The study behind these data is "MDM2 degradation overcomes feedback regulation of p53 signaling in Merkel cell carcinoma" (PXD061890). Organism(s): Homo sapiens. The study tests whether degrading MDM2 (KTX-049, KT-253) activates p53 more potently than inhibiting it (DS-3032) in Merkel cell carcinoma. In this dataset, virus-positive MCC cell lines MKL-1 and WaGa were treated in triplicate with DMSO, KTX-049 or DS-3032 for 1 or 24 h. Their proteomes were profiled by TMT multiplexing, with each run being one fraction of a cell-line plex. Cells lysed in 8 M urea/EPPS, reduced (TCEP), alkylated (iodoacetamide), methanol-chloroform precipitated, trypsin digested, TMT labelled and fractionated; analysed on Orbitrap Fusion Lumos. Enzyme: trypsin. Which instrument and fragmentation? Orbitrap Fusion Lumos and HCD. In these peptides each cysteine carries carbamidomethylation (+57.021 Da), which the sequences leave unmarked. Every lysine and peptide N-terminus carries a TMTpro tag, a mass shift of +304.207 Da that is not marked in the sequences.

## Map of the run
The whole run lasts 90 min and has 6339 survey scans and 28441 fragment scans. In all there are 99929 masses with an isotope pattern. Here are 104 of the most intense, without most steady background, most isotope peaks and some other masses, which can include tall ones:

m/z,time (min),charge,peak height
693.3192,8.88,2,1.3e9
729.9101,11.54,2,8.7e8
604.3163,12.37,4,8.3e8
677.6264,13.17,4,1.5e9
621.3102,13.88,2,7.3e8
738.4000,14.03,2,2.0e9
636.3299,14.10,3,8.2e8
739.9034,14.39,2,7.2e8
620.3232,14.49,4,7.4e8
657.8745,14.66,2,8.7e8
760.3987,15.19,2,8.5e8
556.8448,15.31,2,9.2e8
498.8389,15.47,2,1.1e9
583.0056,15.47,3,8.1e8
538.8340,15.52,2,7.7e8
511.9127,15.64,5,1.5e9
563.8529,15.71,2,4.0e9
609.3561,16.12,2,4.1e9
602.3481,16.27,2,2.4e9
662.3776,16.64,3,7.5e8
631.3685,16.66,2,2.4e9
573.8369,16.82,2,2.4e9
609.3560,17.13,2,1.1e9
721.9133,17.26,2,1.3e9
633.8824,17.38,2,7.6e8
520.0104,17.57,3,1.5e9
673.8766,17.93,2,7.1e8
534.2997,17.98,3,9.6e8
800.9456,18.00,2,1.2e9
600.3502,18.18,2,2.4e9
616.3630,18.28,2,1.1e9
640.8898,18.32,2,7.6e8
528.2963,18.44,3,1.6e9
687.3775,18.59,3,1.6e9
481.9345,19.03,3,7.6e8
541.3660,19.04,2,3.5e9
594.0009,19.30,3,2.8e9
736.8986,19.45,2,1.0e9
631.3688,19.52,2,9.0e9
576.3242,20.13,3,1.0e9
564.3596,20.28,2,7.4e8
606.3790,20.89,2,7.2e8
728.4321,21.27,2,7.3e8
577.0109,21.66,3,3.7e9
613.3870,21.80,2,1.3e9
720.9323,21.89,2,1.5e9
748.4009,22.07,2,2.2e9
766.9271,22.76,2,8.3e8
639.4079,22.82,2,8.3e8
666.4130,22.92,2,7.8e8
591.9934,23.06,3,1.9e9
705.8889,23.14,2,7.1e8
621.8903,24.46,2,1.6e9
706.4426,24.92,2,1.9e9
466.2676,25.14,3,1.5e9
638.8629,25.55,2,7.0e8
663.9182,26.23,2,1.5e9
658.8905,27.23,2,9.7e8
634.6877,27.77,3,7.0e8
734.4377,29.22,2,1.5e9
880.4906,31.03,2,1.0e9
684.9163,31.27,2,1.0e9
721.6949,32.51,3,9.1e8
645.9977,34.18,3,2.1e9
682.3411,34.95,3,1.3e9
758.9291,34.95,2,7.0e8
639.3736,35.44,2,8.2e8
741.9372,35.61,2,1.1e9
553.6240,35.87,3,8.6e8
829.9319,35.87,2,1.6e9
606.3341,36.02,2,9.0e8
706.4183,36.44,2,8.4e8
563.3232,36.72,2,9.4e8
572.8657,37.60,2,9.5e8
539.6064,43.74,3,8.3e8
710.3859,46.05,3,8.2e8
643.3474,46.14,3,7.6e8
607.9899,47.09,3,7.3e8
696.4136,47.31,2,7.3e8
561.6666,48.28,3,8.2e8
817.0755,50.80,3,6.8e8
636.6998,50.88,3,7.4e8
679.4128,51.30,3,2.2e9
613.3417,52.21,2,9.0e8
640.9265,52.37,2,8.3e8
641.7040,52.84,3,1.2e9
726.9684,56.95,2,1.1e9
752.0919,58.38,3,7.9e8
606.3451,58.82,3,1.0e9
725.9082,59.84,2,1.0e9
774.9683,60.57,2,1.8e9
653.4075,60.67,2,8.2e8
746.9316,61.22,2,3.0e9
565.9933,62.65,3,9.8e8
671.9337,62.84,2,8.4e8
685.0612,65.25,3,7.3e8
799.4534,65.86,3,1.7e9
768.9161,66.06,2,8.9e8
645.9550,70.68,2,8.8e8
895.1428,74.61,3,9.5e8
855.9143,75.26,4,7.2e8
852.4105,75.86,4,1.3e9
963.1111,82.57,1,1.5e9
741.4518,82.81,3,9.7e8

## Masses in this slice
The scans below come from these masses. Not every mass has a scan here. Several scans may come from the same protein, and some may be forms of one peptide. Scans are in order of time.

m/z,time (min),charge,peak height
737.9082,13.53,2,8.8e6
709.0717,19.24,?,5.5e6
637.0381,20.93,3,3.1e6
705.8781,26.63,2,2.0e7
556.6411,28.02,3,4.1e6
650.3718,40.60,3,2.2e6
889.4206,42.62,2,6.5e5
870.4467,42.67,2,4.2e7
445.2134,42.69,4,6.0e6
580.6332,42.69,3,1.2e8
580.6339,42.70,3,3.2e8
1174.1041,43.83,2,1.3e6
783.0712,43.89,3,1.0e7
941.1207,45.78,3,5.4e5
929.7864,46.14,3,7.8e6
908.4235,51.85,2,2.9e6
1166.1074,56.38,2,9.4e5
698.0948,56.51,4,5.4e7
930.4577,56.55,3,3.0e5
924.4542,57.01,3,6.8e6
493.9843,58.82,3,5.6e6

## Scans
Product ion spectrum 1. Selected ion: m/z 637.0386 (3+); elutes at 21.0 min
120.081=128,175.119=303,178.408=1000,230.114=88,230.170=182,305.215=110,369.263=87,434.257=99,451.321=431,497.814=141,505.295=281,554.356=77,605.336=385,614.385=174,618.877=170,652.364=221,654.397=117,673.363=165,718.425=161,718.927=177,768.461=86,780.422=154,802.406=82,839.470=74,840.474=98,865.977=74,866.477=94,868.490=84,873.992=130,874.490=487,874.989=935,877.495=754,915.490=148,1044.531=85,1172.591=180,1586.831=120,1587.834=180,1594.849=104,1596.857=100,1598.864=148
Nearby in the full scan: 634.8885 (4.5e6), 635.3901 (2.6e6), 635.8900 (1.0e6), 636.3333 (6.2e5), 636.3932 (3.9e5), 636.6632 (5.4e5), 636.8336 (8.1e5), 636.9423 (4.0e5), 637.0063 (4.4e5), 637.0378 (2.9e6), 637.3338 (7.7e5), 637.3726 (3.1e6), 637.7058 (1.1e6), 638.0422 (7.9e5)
Proposed peptide: KQELEAQVAER
How sure: 99%
Competing matches: none
Peak identities:
* 175.119 = y1
* 305.215 = cleaved tag
* 369.263 = b1 2+
* 497.814 = b3 2+
* 554.356 = b4 2+
* 618.877 = b5 2+
* 654.397 = b6 2+
* 673.363 = y6
* 718.425 = b7 2+
* 718.927 = b7 2+ M+1
* 802.406 = y7
* 915.490 = y8
* 1044.531 = y9
* 1172.591 = y10

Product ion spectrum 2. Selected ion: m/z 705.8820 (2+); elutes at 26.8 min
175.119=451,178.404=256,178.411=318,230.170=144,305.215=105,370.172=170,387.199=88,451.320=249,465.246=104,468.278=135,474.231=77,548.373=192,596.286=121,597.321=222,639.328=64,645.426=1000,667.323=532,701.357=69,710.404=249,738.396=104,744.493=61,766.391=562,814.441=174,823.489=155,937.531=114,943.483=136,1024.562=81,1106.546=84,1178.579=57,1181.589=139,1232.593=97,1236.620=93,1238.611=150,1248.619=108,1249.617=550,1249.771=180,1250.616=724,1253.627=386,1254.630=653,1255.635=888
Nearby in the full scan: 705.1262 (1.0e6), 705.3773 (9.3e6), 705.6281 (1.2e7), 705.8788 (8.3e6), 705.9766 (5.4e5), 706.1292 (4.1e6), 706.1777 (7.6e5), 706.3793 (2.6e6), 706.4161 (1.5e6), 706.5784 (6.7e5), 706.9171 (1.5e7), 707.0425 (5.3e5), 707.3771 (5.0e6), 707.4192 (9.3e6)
Proposed peptide: YEILNSPDR
How sure: 99%
Competing matches: none
Peak identities:
* 175.119 = y1
* 305.215 = cleaved tag
* 370.172 = y3-NH3
* 387.199 = y3
* 468.278 = b1
* 474.231 = y4
* 597.321 = b2
* 701.357 = y6
* 710.404 = b3
* 814.441 = y7
* 823.489 = b4
* 937.531 = b5
* 943.483 = y8
* 1024.562 = b6

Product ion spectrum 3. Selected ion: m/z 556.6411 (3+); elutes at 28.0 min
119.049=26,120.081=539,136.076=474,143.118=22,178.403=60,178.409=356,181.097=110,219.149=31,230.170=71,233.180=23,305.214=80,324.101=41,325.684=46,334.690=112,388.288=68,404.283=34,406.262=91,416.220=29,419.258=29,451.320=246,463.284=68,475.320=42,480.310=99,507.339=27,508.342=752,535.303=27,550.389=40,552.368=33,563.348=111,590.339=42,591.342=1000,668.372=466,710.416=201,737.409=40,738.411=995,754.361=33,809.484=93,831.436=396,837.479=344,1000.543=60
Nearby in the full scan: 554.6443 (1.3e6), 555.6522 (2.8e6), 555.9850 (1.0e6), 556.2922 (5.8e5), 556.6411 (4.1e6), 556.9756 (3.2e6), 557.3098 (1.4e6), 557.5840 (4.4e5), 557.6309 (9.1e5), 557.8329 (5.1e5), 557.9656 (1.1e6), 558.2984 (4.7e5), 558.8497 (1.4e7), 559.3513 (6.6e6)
Proposed peptide: TGQFVYCGK
How sure: 99%
Competing matches: none
Peak identities:
* 120.081 = Imm-F
* 136.076 = Imm-Y
* 305.214 = cleaved tag
* 324.101 = internal-YC
* 334.690 = y3 2+
* 406.262 = b1
* 416.220 = y4 2+
* 451.320 = y1
* 463.284 = b2
* 508.342 = y2
* 563.348 = a3
* 591.342 = b3
* 668.372 = y3
* 710.416 = a4
* 738.411 = b4
* 809.484 = a5
* 831.436 = y4
* 837.479 = b5
* 1000.543 = b6

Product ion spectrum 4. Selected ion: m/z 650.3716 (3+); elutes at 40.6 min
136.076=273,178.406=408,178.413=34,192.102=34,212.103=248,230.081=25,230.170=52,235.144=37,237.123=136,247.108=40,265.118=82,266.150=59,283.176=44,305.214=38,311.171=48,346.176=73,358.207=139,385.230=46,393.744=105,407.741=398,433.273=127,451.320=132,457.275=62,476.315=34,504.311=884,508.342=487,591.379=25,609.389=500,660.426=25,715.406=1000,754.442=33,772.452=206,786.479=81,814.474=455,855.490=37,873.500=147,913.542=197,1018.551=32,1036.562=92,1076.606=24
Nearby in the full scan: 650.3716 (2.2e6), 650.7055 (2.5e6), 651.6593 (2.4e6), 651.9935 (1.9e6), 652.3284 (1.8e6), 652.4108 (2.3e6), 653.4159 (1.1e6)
Proposed peptide: GAAPNVVYTYTGK
How sure: 99%
Competing matches: none
Peak identities:
* 136.076 = Imm-Y
* 212.103 = internal-PN
* 237.123 = internal-YT-CO
* 247.108 = internal-YT-H2O
* 265.118 = internal-YT
* 305.214 = cleaved tag
* 311.171 = internal-PNV
* 433.273 = b2
* 451.320 = y1
* 476.315 = a3
* 504.311 = b3
* 508.342 = y2
* 591.379 = y3-H2O
* 609.389 = y3
* 715.406 = b5
* 754.442 = y4-H2O
* 772.452 = y4
* 786.479 = a6
* 814.474 = b6
* 855.490 = y5-H2O
* 873.500 = y5
* 913.542 = b7
* 1018.551 = y6-H2O
* 1036.562 = y6
* 1076.606 = b8

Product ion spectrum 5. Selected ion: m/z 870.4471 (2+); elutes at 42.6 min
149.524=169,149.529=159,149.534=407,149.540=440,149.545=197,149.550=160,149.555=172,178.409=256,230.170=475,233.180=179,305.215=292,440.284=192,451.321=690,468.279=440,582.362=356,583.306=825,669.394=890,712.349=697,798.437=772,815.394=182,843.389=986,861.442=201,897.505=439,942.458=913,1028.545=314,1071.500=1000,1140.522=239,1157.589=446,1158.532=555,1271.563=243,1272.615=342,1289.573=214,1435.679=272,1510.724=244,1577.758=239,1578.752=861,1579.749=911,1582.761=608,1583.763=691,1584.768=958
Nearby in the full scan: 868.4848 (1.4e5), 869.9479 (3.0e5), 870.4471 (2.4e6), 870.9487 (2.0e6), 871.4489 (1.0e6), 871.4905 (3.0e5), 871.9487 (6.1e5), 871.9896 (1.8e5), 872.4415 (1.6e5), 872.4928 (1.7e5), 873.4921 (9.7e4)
Proposed peptide: YDEMVESMK
How sure: 99%
Competing matches: none
Peak identities:
* 305.215 = cleaved tag
* 440.284 = a1
* 451.321 = y1
* 468.279 = b1
* 582.362 = y2
* 583.306 = b2
* 669.394 = y3
* 712.349 = b3
* 798.437 = y4
* 815.394 = a4
* 843.389 = b4
* 861.442 = parent-H2O 2+
* 897.505 = y5
* 942.458 = b5
* 1028.545 = y6
* 1071.500 = b6
* 1140.522 = b7-H2O
* 1157.589 = y7
* 1158.532 = b7
* 1271.563 = b8-H2O
* 1272.615 = y8
* 1289.573 = b8

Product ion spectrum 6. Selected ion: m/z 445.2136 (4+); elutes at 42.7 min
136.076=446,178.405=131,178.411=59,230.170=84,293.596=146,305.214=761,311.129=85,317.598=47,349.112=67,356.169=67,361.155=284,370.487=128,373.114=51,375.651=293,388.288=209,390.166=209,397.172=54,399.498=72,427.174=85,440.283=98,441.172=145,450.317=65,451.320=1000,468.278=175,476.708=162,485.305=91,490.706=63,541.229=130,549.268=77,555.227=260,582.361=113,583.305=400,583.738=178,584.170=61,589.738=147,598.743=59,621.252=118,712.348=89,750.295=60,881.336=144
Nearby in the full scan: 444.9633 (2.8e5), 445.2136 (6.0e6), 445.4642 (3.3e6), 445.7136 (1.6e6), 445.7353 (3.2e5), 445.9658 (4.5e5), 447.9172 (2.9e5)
Against scan 5, this peptide measures about 37.95 Da heavier. Recurring here: scan 5's b1, y1 and y2. Shifted by that mass: scan 5's b2 to 621.252, b3 to 750.295, b4 to 881.336.
Proposed peptide: YDEMVESMK with a calcium ion in place of two protons (+37.947 Da); the site is not settled
How sure: 90%
Competing matches: none
Peak identities:
* 136.076 = Imm-Y
* 305.214 = cleaved tag
* 440.283 = a1
* 451.320 = y1
* 468.278 = b1
* 582.361 = y2
* 621.252 = b2
* 750.295 = b3
* 881.336 = b4

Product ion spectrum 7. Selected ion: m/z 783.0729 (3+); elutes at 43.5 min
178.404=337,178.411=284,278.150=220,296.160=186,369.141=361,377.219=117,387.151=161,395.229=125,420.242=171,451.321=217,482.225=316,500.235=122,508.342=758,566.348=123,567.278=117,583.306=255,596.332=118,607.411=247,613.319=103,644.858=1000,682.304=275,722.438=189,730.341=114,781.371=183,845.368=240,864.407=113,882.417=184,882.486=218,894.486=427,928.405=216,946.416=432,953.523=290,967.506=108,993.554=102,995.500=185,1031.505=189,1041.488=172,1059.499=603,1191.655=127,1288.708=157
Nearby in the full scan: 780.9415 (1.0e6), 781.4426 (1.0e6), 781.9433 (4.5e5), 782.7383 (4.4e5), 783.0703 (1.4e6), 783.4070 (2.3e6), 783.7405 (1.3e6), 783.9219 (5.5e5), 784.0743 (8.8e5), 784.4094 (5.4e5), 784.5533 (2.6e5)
Proposed peptide: DYM(ox)DTLPPTVGDDVGK
How sure: 99%
Competing matches: none
Peak identities:
* 278.150 = internal-PPT-H2O
* 296.160 = internal-PPT
* 387.151 = internal-VGDD
* 395.229 = internal-PPTV
* 420.242 = b1
* 451.321 = y1
* 508.342 = y2
* 567.278 = internal-PPTVGD
* 583.306 = b2
* 596.332 = y9 2+
* 607.411 = y3
* 644.858 = y10 2+
* 722.438 = y4
* 730.341 = b3
* 781.371 = b4-CH4SO
* 845.368 = b4
* 882.417 = b5-CH4SO
* 894.486 = y6
* 928.405 = b5-H2O
* 946.416 = b5
* 993.554 = y7
* 995.500 = b6-CH4SO
* 1031.505 = a6
* 1041.488 = b6-H2O
* 1059.499 = b6
* 1191.655 = y9
* 1288.708 = y10

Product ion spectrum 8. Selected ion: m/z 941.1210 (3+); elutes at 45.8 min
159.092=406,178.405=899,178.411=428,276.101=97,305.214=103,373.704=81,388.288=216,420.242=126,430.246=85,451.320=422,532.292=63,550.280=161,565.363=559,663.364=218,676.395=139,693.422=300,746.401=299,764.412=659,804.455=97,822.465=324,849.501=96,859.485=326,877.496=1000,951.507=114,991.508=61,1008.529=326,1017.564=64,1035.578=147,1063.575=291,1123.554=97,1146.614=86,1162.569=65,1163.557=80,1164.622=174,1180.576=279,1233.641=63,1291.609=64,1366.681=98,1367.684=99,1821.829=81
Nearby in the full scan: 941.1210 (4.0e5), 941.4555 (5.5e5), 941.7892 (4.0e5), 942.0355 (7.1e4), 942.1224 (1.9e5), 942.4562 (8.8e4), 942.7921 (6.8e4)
Proposed peptide: unknown

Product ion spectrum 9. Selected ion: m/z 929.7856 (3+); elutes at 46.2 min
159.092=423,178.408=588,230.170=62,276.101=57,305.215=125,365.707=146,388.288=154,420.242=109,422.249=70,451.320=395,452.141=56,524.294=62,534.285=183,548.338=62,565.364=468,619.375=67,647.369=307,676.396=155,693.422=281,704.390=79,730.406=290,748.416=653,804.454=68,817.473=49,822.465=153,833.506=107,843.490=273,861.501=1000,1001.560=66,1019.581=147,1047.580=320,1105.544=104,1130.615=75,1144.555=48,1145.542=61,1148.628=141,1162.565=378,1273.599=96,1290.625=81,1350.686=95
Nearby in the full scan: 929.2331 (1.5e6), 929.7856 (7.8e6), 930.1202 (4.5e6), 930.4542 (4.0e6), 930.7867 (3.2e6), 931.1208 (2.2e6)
Proposed peptide: DNLTLWTSDM(ox)QGD(-h2o)GEEQNK
How sure: 50%
Competing matches: DNLTLWTSDM(ox)QGDGE(-h2o)EQNK - 35%
Peak identities (first sequence):
* 159.092 = Imm-W
* 276.101 = internal-M(ox)Q
* 305.215 = cleaved tag
* 420.242 = b1
* 451.320 = y1
* 534.285 = b2
* 548.338 = y2-NH3
* 565.364 = y2
* 619.375 = a3
* 647.369 = b3
* 676.396 = y3-NH3
* 693.422 = y3
* 730.406 = b4-H2O
* 748.416 = b4
* 804.454 = y4-H2O
* 822.465 = y4
* 833.506 = a5
* 843.490 = b5-H2O
* 861.501 = b5
* 1019.581 = a6
* 1047.580 = b6
* 1105.544 = y7
* 1130.615 = b7-H2O
* 1144.555 = y8-H2O
* 1145.542 = y8-NH3
* 1148.628 = b7
* 1162.565 = y8
* 1273.599 = y9-NH3
* 1290.625 = y9
* 1350.686 = b9

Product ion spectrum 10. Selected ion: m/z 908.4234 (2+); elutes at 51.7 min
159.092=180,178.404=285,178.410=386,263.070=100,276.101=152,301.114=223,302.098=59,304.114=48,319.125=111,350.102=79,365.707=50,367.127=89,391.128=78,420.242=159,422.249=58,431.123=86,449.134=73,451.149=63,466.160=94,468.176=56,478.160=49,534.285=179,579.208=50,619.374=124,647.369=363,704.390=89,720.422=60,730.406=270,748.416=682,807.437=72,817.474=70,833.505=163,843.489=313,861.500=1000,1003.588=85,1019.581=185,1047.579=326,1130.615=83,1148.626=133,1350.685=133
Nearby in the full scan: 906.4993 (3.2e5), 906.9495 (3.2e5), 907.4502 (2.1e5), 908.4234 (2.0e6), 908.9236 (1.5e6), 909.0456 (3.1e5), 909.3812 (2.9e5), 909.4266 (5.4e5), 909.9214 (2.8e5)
Proposed peptide: DNLTLWTSDM(ox)QGD
How sure: 99%
Competing matches: none
Peak identities:
* 159.092 = Imm-W
* 263.070 = internal-DM(ox)
* 276.101 = internal-M(ox)Q
* 301.114 = y3-H2O
* 302.098 = y3-NH3
* 304.114 = internal-TSD
* 319.125 = y3
* 350.102 = internal-SDM(ox)
* 391.128 = internal-DM(ox)Q
* 420.242 = b1
* 449.134 = y4-NH3
* 451.149 = internal-TSDM(ox)
* 466.160 = y4
* 478.160 = internal-SDM(ox)Q
* 534.285 = b2
* 619.374 = a3
* 647.369 = b3
* 720.422 = a4
* 730.406 = b4-H2O
* 748.416 = b4
* 833.505 = a5
* 843.489 = b5-H2O
* 861.500 = b5
* 1019.581 = a6
* 1047.579 = b6
* 1130.615 = b7-H2O
* 1148.626 = b7
* 1350.685 = b9

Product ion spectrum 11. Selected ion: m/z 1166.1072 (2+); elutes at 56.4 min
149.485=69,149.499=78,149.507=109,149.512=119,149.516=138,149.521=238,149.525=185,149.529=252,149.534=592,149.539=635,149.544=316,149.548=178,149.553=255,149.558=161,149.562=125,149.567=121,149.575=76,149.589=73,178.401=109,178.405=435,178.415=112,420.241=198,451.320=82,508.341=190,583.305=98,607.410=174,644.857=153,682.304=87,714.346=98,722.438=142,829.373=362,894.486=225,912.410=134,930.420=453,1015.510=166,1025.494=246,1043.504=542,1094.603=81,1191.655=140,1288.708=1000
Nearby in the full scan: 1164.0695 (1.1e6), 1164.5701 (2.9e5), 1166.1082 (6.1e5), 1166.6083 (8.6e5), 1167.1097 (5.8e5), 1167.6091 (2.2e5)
Relative to scan 7, this peptide measures about 16.00 Da lighter. Shared peaks include scan 7's y1, y2, y3, y4, y6, y9, y10 and y10 2+. Shifted by that mass: that scan's b3 to 714.346, b4 to 829.373, b5 to 930.420, b6 to 1043.504.
Proposed peptide: DYMDTLPPTVGDDVGK
How sure: 99%
Competing matches: none
Peak identities:
* 420.241 = b1
* 451.320 = y1
* 508.341 = y2
* 583.305 = b2
* 607.410 = y3
* 644.857 = y10 2+
* 714.346 = b3
* 722.438 = y4
* 829.373 = b4
* 894.486 = y6
* 912.410 = b5-H2O
* 930.420 = b5
* 1015.510 = a6
* 1025.494 = b6-H2O
* 1043.504 = b6
* 1094.603 = y8
* 1191.655 = y9
* 1288.708 = y10

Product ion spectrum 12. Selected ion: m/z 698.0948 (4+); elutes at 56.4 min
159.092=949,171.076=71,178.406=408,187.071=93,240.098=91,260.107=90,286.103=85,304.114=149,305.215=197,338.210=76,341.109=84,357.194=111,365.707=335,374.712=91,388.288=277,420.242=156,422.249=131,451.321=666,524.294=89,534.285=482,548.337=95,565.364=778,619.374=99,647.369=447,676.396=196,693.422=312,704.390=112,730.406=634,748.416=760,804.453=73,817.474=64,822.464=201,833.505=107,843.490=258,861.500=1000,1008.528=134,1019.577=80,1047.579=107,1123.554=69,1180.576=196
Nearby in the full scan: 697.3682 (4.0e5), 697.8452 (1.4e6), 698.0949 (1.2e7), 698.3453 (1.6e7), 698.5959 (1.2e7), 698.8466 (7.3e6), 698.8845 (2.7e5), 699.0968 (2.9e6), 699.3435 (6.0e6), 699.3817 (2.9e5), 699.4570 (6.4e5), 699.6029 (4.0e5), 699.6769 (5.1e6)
Relative to scan 10, the neutral mass is about 973.52 Da heavier. The peaks in common include that scan's b1, b2, b3, b4, b5 and b6.
Proposed peptide: DNLTLWTSDMQGDGEEQNK
How sure: 99%
Competing matches: none
Peak identities:
* 159.092 = Imm-W
* 187.071 = internal-GE
* 260.107 = internal-MQ
* 286.103 = internal-TSD-H2O
* 304.114 = internal-TSD
* 305.215 = cleaved tag
* 420.242 = b1
* 451.321 = y1
* 534.285 = b2
* 548.337 = y2-NH3
* 565.364 = y2
* 619.374 = a3
* 647.369 = b3
* 676.396 = y3-NH3
* 693.422 = y3
* 730.406 = b4-H2O
* 748.416 = b4
* 804.453 = y4-H2O
* 822.464 = y4
* 833.505 = a5
* 843.490 = b5-H2O
* 861.500 = b5
* 1008.528 = y6
* 1047.579 = b6
* 1123.554 = y7
* 1180.576 = y8

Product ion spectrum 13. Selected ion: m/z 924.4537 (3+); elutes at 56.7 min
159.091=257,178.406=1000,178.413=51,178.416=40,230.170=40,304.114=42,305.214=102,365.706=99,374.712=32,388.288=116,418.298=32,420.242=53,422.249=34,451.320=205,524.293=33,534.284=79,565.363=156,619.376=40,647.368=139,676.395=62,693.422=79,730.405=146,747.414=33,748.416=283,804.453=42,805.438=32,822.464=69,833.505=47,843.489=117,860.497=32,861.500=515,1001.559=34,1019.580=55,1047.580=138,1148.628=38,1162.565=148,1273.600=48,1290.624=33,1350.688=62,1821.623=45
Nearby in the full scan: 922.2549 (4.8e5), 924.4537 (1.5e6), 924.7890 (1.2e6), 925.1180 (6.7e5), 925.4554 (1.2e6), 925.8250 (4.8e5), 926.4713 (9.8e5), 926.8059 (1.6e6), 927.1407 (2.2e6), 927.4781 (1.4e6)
Against scan 12, the neutral mass is about 18.01 Da lighter. Shared peaks include that scan's b3, b4, b5, b6, y1, y2, y3 and y4. Shifted by that mass: that scan's y8 to 1162.565.
Proposed peptide: DNLTLWTSDMQGD(-h2o)GEEQNK
How sure: 50%
Competing matches: DNLTLWTSDMQGDGE(-h2o)EQNK - 35%
Peak identities (first sequence):
* 159.091 = Imm-W
* 304.114 = internal-TSD
* 305.214 = cleaved tag
* 420.242 = b1
* 451.320 = y1
* 534.284 = b2
* 565.363 = y2
* 619.376 = a3
* 647.368 = b3
* 676.395 = y3-NH3
* 693.422 = y3
* 730.405 = b4-H2O
* 748.416 = b4
* 804.453 = y4-H2O
* 805.438 = y4-NH3
* 822.464 = y4
* 833.505 = a5
* 843.489 = b5-H2O
* 861.500 = b5
* 1019.580 = a6
* 1047.580 = b6
* 1148.628 = b7
* 1162.565 = y8
* 1273.600 = y9-NH3
* 1290.624 = y9
* 1350.688 = b9

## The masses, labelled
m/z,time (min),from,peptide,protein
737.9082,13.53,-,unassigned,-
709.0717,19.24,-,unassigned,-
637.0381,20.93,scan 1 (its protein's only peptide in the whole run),KQELEAQVAER,TCHP (rests on one peptide)
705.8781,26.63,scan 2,YEILNSPDR,YWHAE
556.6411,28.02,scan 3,TGQFVYCGK,RPL8
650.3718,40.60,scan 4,GAAPNVVYTYTGK,CPSF6
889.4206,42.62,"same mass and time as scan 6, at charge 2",YDEMVESMK + a calcium ion in place of two protons (+37.947 Da) (site open),YWHAE
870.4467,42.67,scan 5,YDEMVESMK,YWHAE
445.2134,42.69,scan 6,YDEMVESMK with a calcium ion in place of two protons (+37.947 Da) (unlocalised),YWHAE
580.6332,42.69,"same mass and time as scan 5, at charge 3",YDEMVESMK,YWHAE
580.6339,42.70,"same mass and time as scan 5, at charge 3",YDEMVESMK,YWHAE
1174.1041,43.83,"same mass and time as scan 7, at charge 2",DYM(ox)DTLPPTVGDDVGK,CPSF6
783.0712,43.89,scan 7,DYM(ox)DTLPPTVGDDVGK,CPSF6
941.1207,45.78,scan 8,unassigned,-
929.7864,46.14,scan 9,DNLTLWTSDM(ox)QGD(-h2o)GEEQNK (site uncertain),YWHAE
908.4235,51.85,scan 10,DNLTLWTSDM(ox)QGD,YWHAE
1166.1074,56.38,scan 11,DYMDTLPPTVGDDVGK,CPSF6
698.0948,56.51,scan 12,DNLTLWTSDMQGDGEEQNK,YWHAE
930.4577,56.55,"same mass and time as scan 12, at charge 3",DNLTLWTSDMQGDGEEQNK,YWHAE
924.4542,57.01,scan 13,DNLTLWTSDMQGD(-h2o)GEEQNK (site uncertain),YWHAE
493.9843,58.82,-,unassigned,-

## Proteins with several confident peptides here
- Scans 2, 5, 6, 9, 10, 12 and 13: 4 peptides of 14-3-3 protein epsilon (YWHAE, P62258). These scans cover residues 20-28, 182-190 and 226-244 of its 255 residues.
- Scans 4, 7 and 11: 2 peptides of Cleavage and polyadenylation specificity factor subunit 6 (CPSF6, Q16630). These scans cover residues 51-79 of its 551 residues.